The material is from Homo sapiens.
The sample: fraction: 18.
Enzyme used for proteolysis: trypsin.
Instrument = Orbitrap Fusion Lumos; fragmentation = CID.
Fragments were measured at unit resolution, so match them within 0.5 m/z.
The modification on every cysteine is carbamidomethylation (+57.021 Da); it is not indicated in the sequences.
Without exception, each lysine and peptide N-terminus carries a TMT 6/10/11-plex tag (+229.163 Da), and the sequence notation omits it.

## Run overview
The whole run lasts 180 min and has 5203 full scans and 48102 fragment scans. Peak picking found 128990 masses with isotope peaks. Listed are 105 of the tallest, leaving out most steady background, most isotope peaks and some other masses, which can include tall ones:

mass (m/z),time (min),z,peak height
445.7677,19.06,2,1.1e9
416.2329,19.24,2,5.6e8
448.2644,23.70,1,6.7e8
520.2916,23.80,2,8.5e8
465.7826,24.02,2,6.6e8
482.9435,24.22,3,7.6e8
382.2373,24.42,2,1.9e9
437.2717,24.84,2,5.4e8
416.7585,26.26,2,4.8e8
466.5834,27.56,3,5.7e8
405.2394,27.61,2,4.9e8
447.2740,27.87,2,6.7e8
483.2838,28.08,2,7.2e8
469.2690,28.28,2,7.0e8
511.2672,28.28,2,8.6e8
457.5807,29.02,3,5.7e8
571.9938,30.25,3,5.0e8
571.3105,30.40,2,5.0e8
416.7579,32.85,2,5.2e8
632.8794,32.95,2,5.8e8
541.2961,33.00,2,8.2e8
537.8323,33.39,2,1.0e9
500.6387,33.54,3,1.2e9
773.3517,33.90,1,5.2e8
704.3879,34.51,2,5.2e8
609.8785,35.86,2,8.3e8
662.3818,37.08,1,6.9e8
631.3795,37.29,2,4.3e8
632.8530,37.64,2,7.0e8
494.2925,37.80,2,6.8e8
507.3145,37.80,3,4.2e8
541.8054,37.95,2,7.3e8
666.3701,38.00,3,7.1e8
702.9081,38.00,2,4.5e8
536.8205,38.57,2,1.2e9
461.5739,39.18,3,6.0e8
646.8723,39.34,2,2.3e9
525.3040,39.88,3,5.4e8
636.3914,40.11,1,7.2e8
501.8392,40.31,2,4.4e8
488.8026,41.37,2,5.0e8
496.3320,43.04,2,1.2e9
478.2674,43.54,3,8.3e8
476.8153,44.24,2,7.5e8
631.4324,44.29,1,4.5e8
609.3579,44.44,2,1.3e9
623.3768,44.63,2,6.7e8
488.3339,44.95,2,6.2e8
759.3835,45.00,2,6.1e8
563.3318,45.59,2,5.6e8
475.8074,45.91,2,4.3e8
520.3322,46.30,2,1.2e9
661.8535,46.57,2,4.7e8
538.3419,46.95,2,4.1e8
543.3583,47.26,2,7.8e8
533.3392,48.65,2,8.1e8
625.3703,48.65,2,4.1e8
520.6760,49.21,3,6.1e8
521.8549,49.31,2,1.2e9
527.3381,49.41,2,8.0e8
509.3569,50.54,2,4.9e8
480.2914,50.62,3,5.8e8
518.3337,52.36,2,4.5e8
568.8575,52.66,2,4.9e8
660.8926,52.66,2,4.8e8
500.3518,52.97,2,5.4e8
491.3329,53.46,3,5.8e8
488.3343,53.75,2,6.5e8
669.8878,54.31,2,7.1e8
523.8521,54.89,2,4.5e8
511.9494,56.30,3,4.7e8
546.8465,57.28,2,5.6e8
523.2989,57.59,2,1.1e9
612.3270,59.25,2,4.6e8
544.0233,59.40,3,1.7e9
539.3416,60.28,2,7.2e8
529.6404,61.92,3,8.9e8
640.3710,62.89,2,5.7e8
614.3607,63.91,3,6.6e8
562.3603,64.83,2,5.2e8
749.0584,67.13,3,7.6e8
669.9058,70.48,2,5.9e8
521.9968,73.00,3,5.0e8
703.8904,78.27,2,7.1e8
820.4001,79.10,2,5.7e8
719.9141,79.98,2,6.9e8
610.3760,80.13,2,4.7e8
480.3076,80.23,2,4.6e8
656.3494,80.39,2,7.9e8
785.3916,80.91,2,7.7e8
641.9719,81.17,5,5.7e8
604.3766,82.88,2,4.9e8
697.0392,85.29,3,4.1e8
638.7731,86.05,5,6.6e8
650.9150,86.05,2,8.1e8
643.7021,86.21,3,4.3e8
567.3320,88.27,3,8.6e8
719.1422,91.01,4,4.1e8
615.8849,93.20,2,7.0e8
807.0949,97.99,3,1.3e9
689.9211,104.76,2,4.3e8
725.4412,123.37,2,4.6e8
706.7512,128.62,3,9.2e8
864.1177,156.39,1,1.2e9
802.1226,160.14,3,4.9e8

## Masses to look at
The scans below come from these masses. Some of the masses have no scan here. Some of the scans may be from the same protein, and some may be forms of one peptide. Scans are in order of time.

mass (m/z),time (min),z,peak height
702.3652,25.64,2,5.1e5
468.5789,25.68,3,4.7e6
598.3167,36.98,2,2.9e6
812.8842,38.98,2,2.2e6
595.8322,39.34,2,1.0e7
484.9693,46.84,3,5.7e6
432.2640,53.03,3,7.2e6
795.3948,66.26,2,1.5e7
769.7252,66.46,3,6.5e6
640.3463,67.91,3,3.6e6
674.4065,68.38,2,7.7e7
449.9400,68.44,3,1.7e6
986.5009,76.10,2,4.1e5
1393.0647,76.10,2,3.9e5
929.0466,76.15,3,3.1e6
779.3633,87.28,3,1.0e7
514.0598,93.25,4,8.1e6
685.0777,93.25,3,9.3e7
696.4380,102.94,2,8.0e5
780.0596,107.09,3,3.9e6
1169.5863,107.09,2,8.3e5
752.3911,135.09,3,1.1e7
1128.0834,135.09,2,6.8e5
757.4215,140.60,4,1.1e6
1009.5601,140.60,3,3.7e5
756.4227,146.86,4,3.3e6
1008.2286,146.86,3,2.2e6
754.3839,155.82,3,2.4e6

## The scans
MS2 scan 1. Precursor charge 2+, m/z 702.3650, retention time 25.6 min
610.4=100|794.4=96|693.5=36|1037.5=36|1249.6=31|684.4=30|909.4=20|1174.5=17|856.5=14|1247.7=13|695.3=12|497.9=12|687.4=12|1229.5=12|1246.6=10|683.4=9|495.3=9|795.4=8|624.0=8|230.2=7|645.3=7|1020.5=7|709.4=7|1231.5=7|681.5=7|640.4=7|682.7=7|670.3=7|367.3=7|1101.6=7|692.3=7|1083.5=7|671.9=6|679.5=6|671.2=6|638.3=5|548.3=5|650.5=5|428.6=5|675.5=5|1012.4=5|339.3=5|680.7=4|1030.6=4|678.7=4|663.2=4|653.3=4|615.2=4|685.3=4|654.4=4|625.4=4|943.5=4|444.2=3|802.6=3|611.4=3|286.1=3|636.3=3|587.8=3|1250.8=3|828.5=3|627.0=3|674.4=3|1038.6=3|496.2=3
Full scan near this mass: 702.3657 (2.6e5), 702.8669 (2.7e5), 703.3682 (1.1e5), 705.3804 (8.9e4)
Best candidate: HQDVFSSAQR
Estimated confidence: 99%
From: Laminin subunit gamma-2 (LAMC2, Q13753)
Ions assigned: y2-NH3 at 286.1, b1 at 367.3, y4-NH3 at 444.2, b2 at 495.3, b2 M+1 at 496.2, y5 at 548.3, b3 at 610.4, b3 M+1 at 611.4, b4-NH3 at 692.3, parent-H2O^2 at 693.5, y6 at 695.3, b4 at 709.4, y7 at 794.4, y7 M+1 at 795.4, a5 at 828.5, b5 at 856.5, y8 at 909.4, b6 at 943.5, b7-H2O at 1012.4, y9-NH3 at 1020.5, b7 at 1030.6, y9 at 1037.5, y9 M+1 at 1038.6, b8-H2O at 1083.5, b8 at 1101.6, b9 at 1229.5

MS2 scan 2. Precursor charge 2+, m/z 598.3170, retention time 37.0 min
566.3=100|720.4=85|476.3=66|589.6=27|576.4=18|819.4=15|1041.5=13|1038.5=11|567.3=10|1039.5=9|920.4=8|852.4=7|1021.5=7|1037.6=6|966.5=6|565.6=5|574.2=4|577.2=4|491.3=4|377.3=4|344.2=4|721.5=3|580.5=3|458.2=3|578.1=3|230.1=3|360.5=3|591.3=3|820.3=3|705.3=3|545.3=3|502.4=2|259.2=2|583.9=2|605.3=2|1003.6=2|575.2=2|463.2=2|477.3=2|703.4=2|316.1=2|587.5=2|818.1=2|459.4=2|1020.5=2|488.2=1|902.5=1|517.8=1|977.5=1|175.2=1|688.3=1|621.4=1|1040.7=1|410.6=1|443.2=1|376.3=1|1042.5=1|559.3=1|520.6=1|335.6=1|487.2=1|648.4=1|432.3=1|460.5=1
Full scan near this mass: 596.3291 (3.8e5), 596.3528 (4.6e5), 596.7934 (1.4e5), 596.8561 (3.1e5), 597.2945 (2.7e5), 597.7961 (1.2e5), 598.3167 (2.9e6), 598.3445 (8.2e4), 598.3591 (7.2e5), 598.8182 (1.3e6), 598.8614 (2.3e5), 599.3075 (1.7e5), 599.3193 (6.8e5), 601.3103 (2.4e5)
Best candidate: NFNDVTTR
Estimated confidence: 99%
From: CD59 glycoprotein (CD59, P13987)
Ions assigned: y2-NH3 at 259.2, b1 at 344.2, y3 at 377.3, y4-H2O at 458.2, y4 at 476.3, y4 M+1 at 477.3, b2 at 491.3, y5-NH3 at 574.2, y5-NH3 M+1 at 575.2, parent-H2O^2 at 589.6, y5 at 591.3, b3 at 605.3, y6 at 705.3, b4 at 720.4, b4 M+1 at 721.5, b5 at 819.4, b5 M+1 at 820.3, y7 at 852.4, b6 at 920.4, b7-H2O at 1003.6, b7 at 1021.5

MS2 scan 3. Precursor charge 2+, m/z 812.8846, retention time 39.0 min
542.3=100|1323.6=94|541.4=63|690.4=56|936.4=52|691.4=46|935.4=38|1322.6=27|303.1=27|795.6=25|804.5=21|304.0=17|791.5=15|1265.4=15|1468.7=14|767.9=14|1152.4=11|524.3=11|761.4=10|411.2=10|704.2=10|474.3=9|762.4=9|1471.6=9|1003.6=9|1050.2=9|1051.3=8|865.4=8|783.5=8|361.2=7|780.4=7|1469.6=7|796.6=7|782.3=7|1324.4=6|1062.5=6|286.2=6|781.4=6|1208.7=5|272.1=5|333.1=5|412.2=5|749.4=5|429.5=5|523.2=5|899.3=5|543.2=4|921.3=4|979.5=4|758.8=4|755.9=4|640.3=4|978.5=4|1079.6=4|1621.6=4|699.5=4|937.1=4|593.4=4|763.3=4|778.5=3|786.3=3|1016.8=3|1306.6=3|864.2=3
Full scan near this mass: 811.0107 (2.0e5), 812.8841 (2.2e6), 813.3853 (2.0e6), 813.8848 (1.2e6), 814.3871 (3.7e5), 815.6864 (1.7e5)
Best candidate: MLTDAGCTQDQR
Estimated confidence: 98%
From: Laminin subunit gamma-2 (LAMC2, Q13753)
Ions assigned: y2-NH3 at 286.2, y2 at 303.1, a1 at 333.1, b1 at 361.2, b2 at 474.3, b4 at 690.4, b5 at 761.4, y8 at 935.4, b7 at 978.5, b8-NH3 at 1062.5, b8 at 1079.6, b10 at 1322.6

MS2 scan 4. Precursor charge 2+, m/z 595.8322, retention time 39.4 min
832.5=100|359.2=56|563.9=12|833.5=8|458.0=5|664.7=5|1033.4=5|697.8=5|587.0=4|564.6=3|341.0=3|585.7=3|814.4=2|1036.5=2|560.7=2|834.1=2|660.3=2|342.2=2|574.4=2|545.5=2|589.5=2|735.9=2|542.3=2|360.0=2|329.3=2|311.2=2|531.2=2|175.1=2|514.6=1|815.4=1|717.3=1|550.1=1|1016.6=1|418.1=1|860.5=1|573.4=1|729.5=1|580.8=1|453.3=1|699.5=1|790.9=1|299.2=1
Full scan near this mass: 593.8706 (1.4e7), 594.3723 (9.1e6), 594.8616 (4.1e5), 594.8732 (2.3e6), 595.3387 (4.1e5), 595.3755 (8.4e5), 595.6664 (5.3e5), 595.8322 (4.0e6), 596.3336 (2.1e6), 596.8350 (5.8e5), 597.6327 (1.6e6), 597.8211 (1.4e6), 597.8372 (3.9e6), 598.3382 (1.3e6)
Best candidate: TSLSVDPSR
Estimated confidence: 99%
From: Myosin light chain kinase, smooth muscle (MYLK, Q15746)
Ions assigned: y3-H2O at 341.0, y3 at 359.2, y3 M+1 at 360.0, parent-H2O^2 at 587.0, y6 at 660.3, b6-H2O at 814.4, b6-H2O M+1 at 815.4, b6 at 832.5, b6 M+1 at 833.5

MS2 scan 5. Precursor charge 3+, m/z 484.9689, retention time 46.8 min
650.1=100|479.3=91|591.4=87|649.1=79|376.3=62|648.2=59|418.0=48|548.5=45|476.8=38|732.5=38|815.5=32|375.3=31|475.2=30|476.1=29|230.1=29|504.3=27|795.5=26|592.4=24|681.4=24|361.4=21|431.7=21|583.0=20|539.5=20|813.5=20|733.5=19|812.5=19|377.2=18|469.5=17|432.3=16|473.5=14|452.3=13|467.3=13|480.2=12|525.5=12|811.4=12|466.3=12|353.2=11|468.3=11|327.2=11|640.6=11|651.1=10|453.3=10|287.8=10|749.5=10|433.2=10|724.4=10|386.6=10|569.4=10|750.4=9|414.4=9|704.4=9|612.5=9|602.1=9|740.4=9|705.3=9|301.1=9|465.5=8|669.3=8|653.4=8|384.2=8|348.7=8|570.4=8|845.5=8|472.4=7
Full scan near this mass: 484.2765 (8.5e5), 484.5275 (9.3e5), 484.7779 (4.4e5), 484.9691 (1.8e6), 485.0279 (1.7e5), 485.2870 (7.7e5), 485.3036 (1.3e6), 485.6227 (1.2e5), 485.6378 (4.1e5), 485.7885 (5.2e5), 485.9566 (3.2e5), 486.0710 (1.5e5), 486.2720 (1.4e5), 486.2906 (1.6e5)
Best candidate: RLSYISQK
Estimated confidence: 99%
From: Laminin subunit gamma-2 (LAMC2, Q13753)
Ions assigned: b4^2 at 375.3, y1 at 376.3, y1 M+1 at 377.2, b5^2 at 431.7, b6^2 at 475.2, parent-H2O^3 at 479.3, y2 at 504.3, b7^2 at 539.5, y3 at 591.4, y3 M+1 at 592.4, y4 at 704.4, b4 at 749.5, b5-NH3 at 845.5

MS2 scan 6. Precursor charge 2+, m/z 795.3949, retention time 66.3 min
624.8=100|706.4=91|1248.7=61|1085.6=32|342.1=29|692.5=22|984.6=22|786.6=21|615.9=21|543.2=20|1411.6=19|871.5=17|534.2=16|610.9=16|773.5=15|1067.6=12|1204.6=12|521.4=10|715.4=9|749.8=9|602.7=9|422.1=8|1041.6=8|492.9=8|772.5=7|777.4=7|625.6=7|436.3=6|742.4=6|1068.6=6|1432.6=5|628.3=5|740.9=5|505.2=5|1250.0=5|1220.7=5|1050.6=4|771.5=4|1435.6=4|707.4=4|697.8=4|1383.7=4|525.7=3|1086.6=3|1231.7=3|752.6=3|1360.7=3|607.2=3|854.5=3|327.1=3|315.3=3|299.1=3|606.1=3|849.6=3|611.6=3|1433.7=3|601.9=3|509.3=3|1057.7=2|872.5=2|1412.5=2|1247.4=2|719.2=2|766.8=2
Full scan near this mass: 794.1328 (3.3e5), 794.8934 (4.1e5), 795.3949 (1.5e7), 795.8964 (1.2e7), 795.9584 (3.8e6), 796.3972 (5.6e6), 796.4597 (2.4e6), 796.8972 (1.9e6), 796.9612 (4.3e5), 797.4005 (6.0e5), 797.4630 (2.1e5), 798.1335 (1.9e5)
Best candidate: LRENELTYYC
Estimated confidence: 99%
From: CD59 glycoprotein (CD59, P13987)
Ions assigned: a1 at 315.3, y2 at 342.1, b6^2 at 492.9, y3 at 505.2, b7^2 at 543.2, y4 at 606.1, b3 at 628.3, b9^2 at 706.4, b4 at 742.4, parent-H2O^2 at 786.6, b5-NH3 at 854.5, b5 at 871.5, b5 M+1 at 872.5, b6 at 984.6, a7 at 1057.7, b7-H2O at 1067.6, b7 at 1085.6, b7 M+1 at 1086.6, a8 at 1220.7, b8-NH3 at 1231.7, b8 at 1248.7, b9 at 1411.6, b9 M+1 at 1412.5

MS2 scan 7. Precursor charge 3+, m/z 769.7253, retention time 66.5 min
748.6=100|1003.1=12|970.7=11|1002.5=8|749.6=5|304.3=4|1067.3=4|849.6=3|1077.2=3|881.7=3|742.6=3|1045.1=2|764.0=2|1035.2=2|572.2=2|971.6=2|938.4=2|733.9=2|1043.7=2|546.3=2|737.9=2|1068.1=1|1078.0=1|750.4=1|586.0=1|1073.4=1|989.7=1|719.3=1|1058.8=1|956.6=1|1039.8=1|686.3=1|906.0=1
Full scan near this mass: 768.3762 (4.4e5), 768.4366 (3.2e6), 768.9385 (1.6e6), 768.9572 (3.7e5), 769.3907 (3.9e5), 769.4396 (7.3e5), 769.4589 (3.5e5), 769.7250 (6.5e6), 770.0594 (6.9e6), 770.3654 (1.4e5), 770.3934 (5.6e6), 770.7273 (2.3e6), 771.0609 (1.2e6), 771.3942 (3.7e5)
Best candidate: TQINSQLRPM[+15.9949]MSELEER
Estimated confidence: 50%
Lower-ranked matches: TQINSQLRPMM[+15.9949]SELEER 35%
From: Laminin subunit gamma-2 (LAMC2, Q13753)
Ions assigned (top candidate): y2 at 304.3, parent-H2O^3 at 764.0, b13^2 at 881.7, b15^2 at 1002.5, b16^2 at 1067.3

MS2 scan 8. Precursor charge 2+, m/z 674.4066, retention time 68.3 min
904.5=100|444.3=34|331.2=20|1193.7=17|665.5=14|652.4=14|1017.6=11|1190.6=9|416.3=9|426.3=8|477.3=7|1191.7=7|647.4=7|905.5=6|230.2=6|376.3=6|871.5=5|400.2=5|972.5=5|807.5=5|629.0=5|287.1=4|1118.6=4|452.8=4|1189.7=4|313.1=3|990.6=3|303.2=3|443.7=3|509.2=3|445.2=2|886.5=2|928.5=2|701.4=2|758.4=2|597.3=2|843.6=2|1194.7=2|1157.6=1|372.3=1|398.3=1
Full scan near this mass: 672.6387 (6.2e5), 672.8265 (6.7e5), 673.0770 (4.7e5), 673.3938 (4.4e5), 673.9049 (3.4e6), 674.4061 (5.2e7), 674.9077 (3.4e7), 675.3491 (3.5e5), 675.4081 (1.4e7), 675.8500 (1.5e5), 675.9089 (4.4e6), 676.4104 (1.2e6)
Best candidate: TLPCGLTK
Estimated confidence: 99%
From: Laminin subunit gamma-2 (LAMC2, Q13753)
Ions assigned: a1 at 303.2, b1 at 331.2, y1 at 376.3, a2 at 416.3, b2-H2O at 426.3, b2 at 444.3, b2 M+1 at 445.2, y6^2 at 452.8, y2 at 477.3, y4 at 647.4, parent-H2O^2 at 665.5, b4 at 701.4, b5 at 758.4, y5 at 807.5, b6 at 871.5, y6-H2O at 886.5, y6 at 904.5, y6 M+1 at 905.5, b7 at 972.5, y7 at 1017.6

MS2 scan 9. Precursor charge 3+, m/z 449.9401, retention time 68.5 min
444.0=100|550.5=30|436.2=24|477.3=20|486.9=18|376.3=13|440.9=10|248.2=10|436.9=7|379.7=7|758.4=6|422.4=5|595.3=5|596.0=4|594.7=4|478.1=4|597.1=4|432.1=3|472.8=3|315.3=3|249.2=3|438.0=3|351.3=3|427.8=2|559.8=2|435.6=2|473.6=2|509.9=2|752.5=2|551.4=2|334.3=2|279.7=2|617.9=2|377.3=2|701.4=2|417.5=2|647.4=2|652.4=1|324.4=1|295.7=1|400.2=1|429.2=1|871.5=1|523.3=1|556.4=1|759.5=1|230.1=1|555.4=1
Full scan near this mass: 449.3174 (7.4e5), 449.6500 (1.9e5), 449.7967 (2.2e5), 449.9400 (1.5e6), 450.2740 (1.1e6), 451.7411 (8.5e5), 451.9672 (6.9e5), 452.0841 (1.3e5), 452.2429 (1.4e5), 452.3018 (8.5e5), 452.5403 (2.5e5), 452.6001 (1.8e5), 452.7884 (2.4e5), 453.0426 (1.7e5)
The same neutral mass as scan 8, at another charge and at about the same time. Recurring here: scan 8's b5, y1 and y2.
Best candidate: TLPCGLTK
Estimated confidence: 99%
From: Laminin subunit gamma-2 (LAMC2, Q13753)
Ions assigned: b4^2 at 351.3, y1 at 376.3, y1 M+1 at 377.3, b5^2 at 379.7, b6^2 at 436.2, parent-H2O^3 at 444.0, y2 at 477.3, y2 M+1 at 478.1, b7^2 at 486.9, b5 at 758.4, b5 M+1 at 759.5

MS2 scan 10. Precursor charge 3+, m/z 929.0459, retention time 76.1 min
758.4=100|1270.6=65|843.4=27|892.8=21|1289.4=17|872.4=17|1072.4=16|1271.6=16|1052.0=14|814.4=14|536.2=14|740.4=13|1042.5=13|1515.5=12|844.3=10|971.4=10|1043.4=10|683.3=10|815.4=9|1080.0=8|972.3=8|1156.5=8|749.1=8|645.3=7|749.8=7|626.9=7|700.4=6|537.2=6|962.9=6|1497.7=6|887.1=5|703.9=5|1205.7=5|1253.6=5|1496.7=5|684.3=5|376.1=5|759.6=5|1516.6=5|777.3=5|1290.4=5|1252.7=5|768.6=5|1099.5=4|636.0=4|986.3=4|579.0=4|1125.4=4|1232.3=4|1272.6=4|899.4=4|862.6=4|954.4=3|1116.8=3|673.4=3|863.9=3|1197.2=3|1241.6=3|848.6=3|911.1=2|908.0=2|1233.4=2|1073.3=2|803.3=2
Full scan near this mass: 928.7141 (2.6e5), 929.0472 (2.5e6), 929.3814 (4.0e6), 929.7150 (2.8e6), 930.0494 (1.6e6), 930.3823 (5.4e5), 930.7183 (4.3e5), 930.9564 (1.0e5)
Best candidate: SGYYNLDGGNPEGCTQCFCYGH
Estimated confidence: 99%
From: Laminin subunit gamma-2 (LAMC2, Q13753)
Ions assigned: y3 at 376.1, y4 at 536.2, y10^2 at 645.3, y5 at 683.3, b4 at 700.4, y12^2 at 758.4, b13^2 at 777.3, b5 at 814.4, y6 at 843.4, y6 M+1 at 844.3, y15^2 at 872.4, b15^2 at 908.0, y7-NH3 at 954.4, b16-H2O^2 at 962.9, y7 at 971.4, b7 at 1042.5, b17^2 at 1052.0, y8 at 1072.4, y8 M+1 at 1073.3, b8 at 1099.5, b9 at 1156.5, b19^2 at 1205.7, y9 at 1232.3, y9 M+1 at 1233.4, b10-NH3 at 1253.6, b10 at 1270.6, b10 M+1 at 1271.6, y10 at 1289.4, y10 M+1 at 1290.4, b12 at 1496.7, y12 at 1515.5, y12 M+1 at 1516.6

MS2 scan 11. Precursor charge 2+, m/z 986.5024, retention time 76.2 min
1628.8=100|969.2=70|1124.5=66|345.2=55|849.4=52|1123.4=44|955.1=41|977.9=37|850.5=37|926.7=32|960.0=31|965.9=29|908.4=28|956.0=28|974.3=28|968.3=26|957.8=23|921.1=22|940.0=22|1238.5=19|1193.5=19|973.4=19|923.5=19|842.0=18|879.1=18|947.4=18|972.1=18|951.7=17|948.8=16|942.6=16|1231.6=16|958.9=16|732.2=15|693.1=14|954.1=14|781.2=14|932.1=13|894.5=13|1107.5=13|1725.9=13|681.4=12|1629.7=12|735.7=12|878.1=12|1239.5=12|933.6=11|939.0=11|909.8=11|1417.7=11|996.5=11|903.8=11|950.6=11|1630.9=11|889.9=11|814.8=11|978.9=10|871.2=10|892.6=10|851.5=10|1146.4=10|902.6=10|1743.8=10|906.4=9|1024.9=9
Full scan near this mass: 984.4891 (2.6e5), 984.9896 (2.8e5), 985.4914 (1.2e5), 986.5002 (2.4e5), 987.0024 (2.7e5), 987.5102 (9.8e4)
Best candidate: N[+0.9840]YILDQTNVYGSAQR
Estimated confidence: 35%
From: Heterogeneous nuclear ribonucleoprotein U-like protein 1 (HNRNPUL1, Q9BUJ2), if the peptide is right
Ions assigned: b1 at 345.2, y6 at 681.4, b5 at 849.4, y8 at 894.5, parent-H2O^2 at 977.9, y10 at 1123.4, y11 at 1238.5, y11 M+1 at 1239.5

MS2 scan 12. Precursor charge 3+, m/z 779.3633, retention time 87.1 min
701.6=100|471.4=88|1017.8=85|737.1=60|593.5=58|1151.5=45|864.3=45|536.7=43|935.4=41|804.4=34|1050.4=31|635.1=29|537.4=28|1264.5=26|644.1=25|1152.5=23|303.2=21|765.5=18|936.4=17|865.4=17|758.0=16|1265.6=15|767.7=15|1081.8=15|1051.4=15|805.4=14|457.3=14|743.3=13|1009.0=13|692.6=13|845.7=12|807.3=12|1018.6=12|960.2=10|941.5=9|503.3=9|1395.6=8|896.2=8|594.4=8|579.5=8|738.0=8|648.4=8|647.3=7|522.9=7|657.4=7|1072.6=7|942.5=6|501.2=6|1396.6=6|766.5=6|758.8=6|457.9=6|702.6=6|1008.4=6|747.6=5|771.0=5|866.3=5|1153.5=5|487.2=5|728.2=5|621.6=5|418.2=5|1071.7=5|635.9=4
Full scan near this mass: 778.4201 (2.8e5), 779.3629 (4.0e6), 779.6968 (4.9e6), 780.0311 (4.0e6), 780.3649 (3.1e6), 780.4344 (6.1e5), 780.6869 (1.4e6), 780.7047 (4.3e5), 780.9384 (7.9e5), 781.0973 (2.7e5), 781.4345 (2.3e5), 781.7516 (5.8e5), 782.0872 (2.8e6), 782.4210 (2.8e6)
Best candidate: CLPGFHMLTDAGCTQDQR
Estimated confidence: 99%
From: Laminin subunit gamma-2 (LAMC2, Q13753)
Ions assigned: y2 at 303.2, y3 at 418.2, b6^2 at 471.4, b2 at 503.3, b7^2 at 536.7, b8^2 at 593.5, b9-H2O^2 at 635.1, y5 at 647.3, b4 at 657.4, b10-H2O^2 at 692.6, b10^2 at 701.6, b11^2 at 737.1, y13-H2O^2 at 758.0, b12^2 at 765.5, b5 at 804.4, b5 M+1 at 805.4, y6 at 807.3, b13^2 at 845.7, y7 at 864.3, y7 M+1 at 865.4, b14^2 at 896.2, y8 at 935.4, y8 M+1 at 936.4, b6 at 941.5, b6 M+1 at 942.5, b15^2 at 960.2, b16^2 at 1017.8, y9 at 1050.4, y9 M+1 at 1051.4, b17^2 at 1081.8, y10 at 1151.5, y10 M+1 at 1152.5, y11 at 1264.5, y11 M+1 at 1265.6, y12 at 1395.6, y12 M+1 at 1396.6

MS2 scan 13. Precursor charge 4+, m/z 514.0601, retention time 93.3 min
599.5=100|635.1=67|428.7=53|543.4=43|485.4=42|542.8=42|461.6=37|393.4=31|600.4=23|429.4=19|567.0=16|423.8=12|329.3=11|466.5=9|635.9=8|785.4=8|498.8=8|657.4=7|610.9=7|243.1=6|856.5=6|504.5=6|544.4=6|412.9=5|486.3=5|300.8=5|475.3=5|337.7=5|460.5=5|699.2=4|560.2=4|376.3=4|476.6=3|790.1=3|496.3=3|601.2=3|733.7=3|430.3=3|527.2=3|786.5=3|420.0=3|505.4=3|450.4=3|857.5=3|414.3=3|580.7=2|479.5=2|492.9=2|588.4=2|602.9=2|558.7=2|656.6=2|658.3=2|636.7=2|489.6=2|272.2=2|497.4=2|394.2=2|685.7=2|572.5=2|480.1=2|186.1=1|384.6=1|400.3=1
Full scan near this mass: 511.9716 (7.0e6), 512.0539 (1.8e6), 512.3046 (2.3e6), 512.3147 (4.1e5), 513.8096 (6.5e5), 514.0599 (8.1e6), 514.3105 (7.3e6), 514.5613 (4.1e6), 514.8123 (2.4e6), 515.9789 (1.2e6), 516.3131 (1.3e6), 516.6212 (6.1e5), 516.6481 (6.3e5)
Best candidate: EALGGQALYPHVLVK
Estimated confidence: 99%
From: Heterogeneous nuclear ribonucleoprotein U-like protein 1 (HNRNPUL1, Q9BUJ2)
Ions assigned: b5^2 at 329.3, y1 at 376.3, b6^2 at 393.4, y9^3 at 423.8, b7^2 at 428.7, y6^2 at 461.6, y10^3 at 466.5, y2 at 475.3, b8^2 at 485.4, y7^2 at 542.8, b9^2 at 567.0, y3 at 588.4, y8^2 at 599.5, y9^2 at 635.1, b5 at 657.4, b5 M+1 at 658.3, b6 at 785.4, b6 M+1 at 786.5, b13^2 at 790.1, b7 at 856.5, b7 M+1 at 857.5

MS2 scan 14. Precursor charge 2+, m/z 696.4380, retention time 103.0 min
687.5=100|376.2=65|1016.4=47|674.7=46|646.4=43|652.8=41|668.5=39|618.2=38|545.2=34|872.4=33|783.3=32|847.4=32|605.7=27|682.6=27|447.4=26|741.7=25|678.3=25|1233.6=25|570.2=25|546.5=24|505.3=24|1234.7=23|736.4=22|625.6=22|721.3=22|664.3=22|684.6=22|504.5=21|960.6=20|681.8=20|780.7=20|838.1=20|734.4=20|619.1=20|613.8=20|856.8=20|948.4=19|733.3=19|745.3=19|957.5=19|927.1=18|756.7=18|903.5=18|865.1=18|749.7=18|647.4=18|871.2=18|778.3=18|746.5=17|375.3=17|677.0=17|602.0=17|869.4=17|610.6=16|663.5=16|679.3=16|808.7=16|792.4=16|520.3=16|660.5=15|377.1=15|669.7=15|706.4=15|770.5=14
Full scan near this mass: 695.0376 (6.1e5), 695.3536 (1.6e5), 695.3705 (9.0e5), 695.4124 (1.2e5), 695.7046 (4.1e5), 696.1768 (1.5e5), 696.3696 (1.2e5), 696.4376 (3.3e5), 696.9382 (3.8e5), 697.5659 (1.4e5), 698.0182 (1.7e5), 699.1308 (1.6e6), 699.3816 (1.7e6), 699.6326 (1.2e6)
Best candidate: AMLTSLGLK
Estimated confidence: 99%
From: CAP-Gly domain-containing linker protein 4 (CLIP4, Q8N3C7)
Ions assigned: y1 at 376.2, y1 M+1 at 377.1, b3 at 545.2, y3 or y8^2 at 546.5, b4 at 646.4, b4 M+1 at 647.4, parent-H2O^2 at 687.5, b5 at 733.3, y6 at 847.4, b7 at 903.5, y7 at 960.6, b8 at 1016.4

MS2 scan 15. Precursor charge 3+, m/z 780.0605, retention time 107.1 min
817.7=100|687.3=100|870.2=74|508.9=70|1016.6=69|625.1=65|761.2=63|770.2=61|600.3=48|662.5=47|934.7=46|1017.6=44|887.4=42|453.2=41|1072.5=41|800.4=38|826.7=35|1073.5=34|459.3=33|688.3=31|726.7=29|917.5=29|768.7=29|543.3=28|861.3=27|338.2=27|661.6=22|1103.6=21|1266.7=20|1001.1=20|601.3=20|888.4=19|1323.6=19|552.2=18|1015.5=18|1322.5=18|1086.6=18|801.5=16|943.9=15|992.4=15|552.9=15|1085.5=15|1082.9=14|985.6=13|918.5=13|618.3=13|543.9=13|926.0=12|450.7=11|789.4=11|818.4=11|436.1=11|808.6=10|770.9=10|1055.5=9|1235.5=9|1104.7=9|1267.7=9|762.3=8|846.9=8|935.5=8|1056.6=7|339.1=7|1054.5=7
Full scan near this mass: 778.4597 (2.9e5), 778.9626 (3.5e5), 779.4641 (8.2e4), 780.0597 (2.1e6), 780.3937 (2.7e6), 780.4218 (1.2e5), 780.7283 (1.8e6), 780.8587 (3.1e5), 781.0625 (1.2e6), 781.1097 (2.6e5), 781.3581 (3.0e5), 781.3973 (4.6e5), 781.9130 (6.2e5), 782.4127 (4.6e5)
Best candidate: FLGNQQVSYGQSLSFDYR
Estimated confidence: 99%
From: Laminin subunit gamma-2 (LAMC2, Q13753)
Ions assigned: y2 at 338.2, y3 at 453.2, y4 at 600.3, y4 M+1 at 601.3, y10^2 at 618.3, b9-H2O^2 at 625.1, b10^2 at 662.5, y5 at 687.3, y5 M+1 at 688.3, b11^2 at 726.7, b12^2 at 770.2, b5 at 789.4, y6 at 800.4, y6 M+1 at 801.5, b13-H2O^2 at 817.7, b13^2 at 826.7, b14^2 at 870.2, y7 at 887.4, y7 M+1 at 888.4, b6 at 917.5, b6 M+1 at 918.5, b15-H2O^2 at 934.7, b16^2 at 1001.1, y8 at 1015.5, b7 at 1016.6, b7 M+1 at 1017.6, y9-H2O at 1054.5, y9-NH3 at 1055.5, y9-NH3 M+1 at 1056.6, y9 at 1072.5, y9 M+1 at 1073.5, b17^2 at 1082.9, b8-H2O at 1085.5, b8-NH3 at 1086.6, b8 at 1103.6, b8 M+1 at 1104.7, y10 at 1235.5, b9 at 1266.7, b9 M+1 at 1267.7, y11 at 1322.5, b10 at 1323.6

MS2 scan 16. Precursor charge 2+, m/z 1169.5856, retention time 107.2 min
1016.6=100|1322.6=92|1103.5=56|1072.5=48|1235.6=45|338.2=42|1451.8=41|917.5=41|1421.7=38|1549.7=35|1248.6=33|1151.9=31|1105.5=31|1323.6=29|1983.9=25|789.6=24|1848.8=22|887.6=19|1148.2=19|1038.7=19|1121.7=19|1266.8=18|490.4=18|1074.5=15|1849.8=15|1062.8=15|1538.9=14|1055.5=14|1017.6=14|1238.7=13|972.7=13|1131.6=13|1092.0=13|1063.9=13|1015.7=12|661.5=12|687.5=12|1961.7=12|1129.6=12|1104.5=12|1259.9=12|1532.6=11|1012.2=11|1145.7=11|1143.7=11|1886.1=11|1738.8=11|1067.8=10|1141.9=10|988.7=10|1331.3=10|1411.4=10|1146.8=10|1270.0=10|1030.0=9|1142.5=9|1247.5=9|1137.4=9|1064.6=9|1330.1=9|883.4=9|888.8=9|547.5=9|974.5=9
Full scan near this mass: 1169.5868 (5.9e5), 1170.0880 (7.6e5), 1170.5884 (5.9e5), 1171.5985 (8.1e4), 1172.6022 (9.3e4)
The same neutral mass as scan 15, at another charge and at about the same time. Recurring here: scan 15's b9, y2, y5, y7, y8, y9, y10 and y11.
Best candidate: FLGNQQVSYGQSLSFDYR
Estimated confidence: 99%
From: Laminin subunit gamma-2 (LAMC2, Q13753)
Ions assigned: y2 at 338.2, b2 at 490.4, b3 at 547.5, b4 at 661.5, y5 at 687.5, b5 at 789.6, y7 at 887.6, b6 at 917.5, y17-H2O^2 at 972.7, a7 at 988.7, y8 at 1015.7, b7 at 1016.6, b7 M+1 at 1017.6, y9-NH3 at 1055.5, y9 at 1072.5, b8 at 1103.5, b8 M+1 at 1104.5, y10 at 1235.6, a9 at 1238.7, b9-H2O at 1248.6, b9 at 1266.8, y11 at 1322.6, y12 at 1421.7, b11 at 1451.8, y13-NH3 at 1532.6, b12 at 1538.9, y13 at 1549.7, b14 at 1738.8, y16 at 1848.8, y16 M+1 at 1849.8, b15 at 1886.1, y17 at 1961.7, b16-NH3 at 1983.9

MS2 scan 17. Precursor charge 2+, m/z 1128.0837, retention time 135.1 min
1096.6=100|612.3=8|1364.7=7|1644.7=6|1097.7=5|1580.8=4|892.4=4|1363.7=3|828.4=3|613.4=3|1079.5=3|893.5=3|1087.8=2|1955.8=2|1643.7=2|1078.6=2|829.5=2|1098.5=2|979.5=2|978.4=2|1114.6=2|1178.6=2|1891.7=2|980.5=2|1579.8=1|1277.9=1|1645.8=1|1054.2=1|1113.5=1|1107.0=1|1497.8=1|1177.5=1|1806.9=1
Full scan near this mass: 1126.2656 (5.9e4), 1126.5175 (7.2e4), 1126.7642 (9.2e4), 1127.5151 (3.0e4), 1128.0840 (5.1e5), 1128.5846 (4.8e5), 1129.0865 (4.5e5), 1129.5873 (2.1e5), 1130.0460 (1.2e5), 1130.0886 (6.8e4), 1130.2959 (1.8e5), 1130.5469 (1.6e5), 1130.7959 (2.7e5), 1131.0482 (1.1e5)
Best candidate: APVDFGYVGIDSILEQM[+15.9949]R
Estimated confidence: 90%
From: Septin-9 (SEPTIN9, Q9UHD8)
Ions assigned: b4 at 612.3, b4 M+1 at 613.4, y7 at 892.4, y7 M+1 at 893.5, b7 at 979.5, b8 at 1078.6, b11 at 1363.7, y14 at 1643.7

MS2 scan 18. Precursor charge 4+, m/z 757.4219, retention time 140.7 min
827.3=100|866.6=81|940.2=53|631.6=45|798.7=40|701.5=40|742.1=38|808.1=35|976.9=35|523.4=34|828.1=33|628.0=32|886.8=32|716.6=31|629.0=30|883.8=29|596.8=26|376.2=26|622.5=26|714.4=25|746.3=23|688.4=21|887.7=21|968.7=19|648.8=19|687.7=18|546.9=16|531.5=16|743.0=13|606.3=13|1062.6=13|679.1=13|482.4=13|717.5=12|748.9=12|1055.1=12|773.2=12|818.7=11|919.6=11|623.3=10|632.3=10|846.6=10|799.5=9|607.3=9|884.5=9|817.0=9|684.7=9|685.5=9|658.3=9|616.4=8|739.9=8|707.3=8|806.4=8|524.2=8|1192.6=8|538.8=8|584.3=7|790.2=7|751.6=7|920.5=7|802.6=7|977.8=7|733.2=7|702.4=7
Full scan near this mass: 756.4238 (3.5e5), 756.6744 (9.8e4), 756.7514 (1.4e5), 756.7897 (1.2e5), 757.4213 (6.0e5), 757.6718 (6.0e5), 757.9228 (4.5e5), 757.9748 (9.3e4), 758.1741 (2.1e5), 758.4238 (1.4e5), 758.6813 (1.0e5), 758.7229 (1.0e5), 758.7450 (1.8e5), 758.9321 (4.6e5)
Best candidate: GTDLW[+3.9949]LGVDALGLNIYEKDDK
Estimated confidence: 85%
From: Ezrin (EZR, P15311)
Ions assigned: y1 at 376.2, y4^2 at 482.4, y5^2 at 546.9, y3 at 606.3, b4 at 616.4, b10-H2O^2 at 622.5, b10^2 at 631.6, y14^3 or y7^2 at 684.7, b12^2 at 716.6, y8^2 at 742.1, b13^2 at 773.2, y9^2 or y17-H2O^3 at 798.7, b5 at 806.4, y10^2 at 827.3, y11^2 at 883.8, b15^2 at 886.8, b6 at 919.6, b6 M+1 at 920.5, y13^2 at 976.9

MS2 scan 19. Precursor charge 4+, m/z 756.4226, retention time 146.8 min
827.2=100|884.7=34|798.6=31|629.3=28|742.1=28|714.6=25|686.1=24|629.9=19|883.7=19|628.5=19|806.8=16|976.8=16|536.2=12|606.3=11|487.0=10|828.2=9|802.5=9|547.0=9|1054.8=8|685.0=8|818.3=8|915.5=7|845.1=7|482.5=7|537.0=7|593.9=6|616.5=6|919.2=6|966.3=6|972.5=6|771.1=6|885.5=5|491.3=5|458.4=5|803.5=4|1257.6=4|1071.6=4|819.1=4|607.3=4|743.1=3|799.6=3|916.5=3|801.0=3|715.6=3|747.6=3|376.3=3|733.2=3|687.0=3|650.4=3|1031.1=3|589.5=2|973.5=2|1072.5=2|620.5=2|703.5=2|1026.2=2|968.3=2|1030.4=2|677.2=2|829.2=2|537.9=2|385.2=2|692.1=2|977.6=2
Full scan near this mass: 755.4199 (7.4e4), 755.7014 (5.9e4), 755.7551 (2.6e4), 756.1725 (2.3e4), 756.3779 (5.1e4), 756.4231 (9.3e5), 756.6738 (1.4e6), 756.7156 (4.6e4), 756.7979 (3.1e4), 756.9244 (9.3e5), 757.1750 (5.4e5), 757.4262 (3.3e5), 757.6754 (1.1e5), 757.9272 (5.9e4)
Relative to scan 18, the neutral mass is about 4.00 Da lighter. Recurring here: that scan's y1, y3, y4^2, y5^2, y8^2, y10^2, y11^2 and y13^2. Moved by the same mass, divided by the ion's charge: scan 18's b5 to 802.5, b6 to 915.5, b10^2 to 629.3, b12^2 to 714.6, b13^2 to 771.1.
Best candidate: GTDLWLGVDALGLNIYEKDDK
Estimated confidence: 99%
From: Ezrin (EZR, P15311)
Ions assigned: y1 at 376.3, y4^2 at 482.5, b7^2 at 487.0, y2 at 491.3, b8^2 at 536.2, y5^2 at 547.0, y3 at 606.3, y3 M+1 at 607.3, b4 at 616.5, y6^2 at 628.5, b10^2 at 629.3, y7^2 at 685.0, b11^2 at 686.1, b12^2 at 714.6, y8^2 at 742.1, b13^2 at 771.1, y9^2 at 798.6, b5 at 802.5, b5 M+1 at 803.5, y10^2 at 827.2, y11^2 at 883.7, b15^2 at 884.7, b6 at 915.5, b6 M+1 at 916.5, y12^2 at 919.2, b7 at 972.5, b7 M+1 at 973.5, y13^2 at 976.8, y14^2 at 1026.2, y15^2 at 1054.8, b8 at 1071.6, b8 M+1 at 1072.5, b10 at 1257.6

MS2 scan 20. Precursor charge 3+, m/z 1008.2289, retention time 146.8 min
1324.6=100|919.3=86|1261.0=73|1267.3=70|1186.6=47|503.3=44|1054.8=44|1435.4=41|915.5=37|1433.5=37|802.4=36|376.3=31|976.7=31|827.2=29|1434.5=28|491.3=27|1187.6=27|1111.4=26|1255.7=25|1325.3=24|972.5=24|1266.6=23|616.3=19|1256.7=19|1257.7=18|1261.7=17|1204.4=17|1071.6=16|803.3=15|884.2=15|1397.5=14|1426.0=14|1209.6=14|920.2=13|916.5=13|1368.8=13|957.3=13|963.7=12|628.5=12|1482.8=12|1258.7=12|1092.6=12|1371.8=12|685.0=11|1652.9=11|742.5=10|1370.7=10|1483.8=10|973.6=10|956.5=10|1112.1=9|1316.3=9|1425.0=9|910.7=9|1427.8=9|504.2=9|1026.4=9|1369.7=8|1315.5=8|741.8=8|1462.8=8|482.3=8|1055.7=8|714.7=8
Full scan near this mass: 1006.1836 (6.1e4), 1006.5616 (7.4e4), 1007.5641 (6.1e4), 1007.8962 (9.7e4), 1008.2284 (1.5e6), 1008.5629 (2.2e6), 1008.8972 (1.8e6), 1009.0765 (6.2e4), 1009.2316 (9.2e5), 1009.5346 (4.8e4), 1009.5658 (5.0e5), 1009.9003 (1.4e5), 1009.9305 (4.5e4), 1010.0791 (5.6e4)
The same neutral mass as scan 19, in a different charge state and at about the same time. The peaks in common include that scan's y2, y4^2, y6^2, y10^2, y12^2, y13^2, y14^2 and y15^2.
Best candidate: GTDLWLGVDALGLNIYEKDDK
Estimated confidence: 99%
From: Ezrin (EZR, P15311)
Ions assigned: y1 at 376.3, y4^2 at 482.3, y2 at 491.3, b3 at 503.3, b3 M+1 at 504.2, b4 at 616.3, y6^2 at 628.5, b12^2 at 714.7, b5 at 802.4, b5 M+1 at 803.3, y10^2 at 827.2, b6 at 915.5, b6 M+1 at 916.5, y12^2 at 919.3, y4 at 963.7, b7 at 972.5, b7 M+1 at 973.6, y13^2 at 976.7, y14^2 at 1026.4, y15^2 at 1054.8, b8 at 1071.6, y5 at 1092.6, y16^2 at 1111.4, b9 at 1186.6, b9 M+1 at 1187.6, y17^2 at 1204.4, b18^2 at 1209.6, y6 at 1255.7, y6 M+1 at 1256.7, y18^2 at 1261.0, b19^2 at 1266.6, b20^2 at 1324.6, y7 or y20^2 at 1368.8, b11 at 1370.7, b12 at 1427.8, y8 at 1482.8, y8 M+1 at 1483.8, y10 at 1652.9

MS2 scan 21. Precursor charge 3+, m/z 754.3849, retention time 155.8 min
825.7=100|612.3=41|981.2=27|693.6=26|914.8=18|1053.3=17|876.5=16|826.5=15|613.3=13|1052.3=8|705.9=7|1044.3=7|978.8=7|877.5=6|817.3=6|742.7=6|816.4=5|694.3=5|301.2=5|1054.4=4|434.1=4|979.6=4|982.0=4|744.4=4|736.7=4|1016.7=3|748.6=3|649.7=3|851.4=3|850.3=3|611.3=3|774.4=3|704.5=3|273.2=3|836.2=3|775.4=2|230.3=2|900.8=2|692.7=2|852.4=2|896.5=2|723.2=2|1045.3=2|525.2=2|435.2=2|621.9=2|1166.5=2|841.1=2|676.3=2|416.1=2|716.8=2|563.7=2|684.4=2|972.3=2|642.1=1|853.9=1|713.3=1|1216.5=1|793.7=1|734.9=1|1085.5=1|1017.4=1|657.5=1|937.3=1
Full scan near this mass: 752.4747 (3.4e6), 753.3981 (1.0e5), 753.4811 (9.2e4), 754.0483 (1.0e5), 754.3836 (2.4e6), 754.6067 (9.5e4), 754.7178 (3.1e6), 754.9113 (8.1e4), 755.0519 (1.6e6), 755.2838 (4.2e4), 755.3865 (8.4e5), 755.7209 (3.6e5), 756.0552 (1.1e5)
Best candidate: APVDFGYVGIDSILEQMR and a sodium ion in place of a proton (+21.982 Da), position not fixed by the fragments
Estimated confidence: 40%
From: Septin-9 (SEPTIN9, Q9UHD8), if the peptide is right
Ions assigned: a1 at 273.2, b1 at 301.2, y3 at 434.1, b4 at 612.3, b4 M+1 at 613.3, b11^2 at 693.6, b6 at 816.4, y14^2 at 825.7, y7 at 876.5, y7 M+1 at 877.5, b15^2 at 914.8, y17^2 at 981.2

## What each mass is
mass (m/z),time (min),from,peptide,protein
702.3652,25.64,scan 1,HQDVFSSAQR,LAMC2
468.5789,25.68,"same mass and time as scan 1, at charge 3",HQDVFSSAQR,LAMC2
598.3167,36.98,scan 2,NFNDVTTR,CD59
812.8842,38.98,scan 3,MLTDAGCTQDQR,LAMC2
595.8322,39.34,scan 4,TSLSVDPSR,MYLK
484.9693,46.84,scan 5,RLSYISQK,LAMC2
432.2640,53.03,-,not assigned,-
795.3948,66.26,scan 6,LRENELTYYC,CD59
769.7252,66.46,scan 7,TQINSQLRPM[+15.9949]MSELEER (site uncertain),LAMC2
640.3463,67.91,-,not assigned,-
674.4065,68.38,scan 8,TLPCGLTK,LAMC2
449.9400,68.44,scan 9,TLPCGLTK,LAMC2
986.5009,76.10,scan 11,N[+0.9840]YILDQTNVYGSAQR (only a guess),"HNRNPUL1, if the peptide is right"
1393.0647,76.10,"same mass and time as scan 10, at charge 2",SGYYNLDGGNPEGCTQCFCYGH,LAMC2
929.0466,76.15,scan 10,SGYYNLDGGNPEGCTQCFCYGH,LAMC2
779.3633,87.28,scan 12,CLPGFHMLTDAGCTQDQR,LAMC2
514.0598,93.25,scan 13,EALGGQALYPHVLVK,HNRNPUL1
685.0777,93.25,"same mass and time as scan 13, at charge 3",EALGGQALYPHVLVK,HNRNPUL1
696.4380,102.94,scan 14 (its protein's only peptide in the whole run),AMLTSLGLK,CLIP4 (rests on one peptide)
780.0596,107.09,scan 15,FLGNQQVSYGQSLSFDYR,LAMC2
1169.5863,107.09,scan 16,FLGNQQVSYGQSLSFDYR,LAMC2
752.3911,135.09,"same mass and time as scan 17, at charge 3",APVDFGYVGIDSILEQM[+15.9949]R,SEPTIN9
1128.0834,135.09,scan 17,APVDFGYVGIDSILEQM[+15.9949]R,SEPTIN9
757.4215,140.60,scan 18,GTDLW[+3.9949]LGVDALGLNIYEKDDK,EZR
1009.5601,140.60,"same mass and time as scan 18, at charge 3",GTDLW[+3.9949]LGVDALGLNIYEKDDK,EZR
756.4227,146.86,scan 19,GTDLWLGVDALGLNIYEKDDK,EZR
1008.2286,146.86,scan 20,GTDLWLGVDALGLNIYEKDDK,EZR
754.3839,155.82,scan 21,"APVDFGYVGIDSILEQMR and a sodium ion in place of a proton (+21.982 Da), position not fixed by the fragments (only a guess)","SEPTIN9, if the peptide is right"

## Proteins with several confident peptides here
- Scans 1, 3, 5, 7, 8, 9, 10, 12, 15 and 16: 8 peptides of Laminin subunit gamma-2 (LAMC2, Q13753). These scans cover residues 116-133, 171-192, 236-245, 257-274, 306-313, 975-982 and 1132-1148 of its 1193 residues.
- Scans 2 and 6: 2 peptides of CD59 glycoprotein (CD59, P13987). These scans cover residues 71-88 of its 128 residues.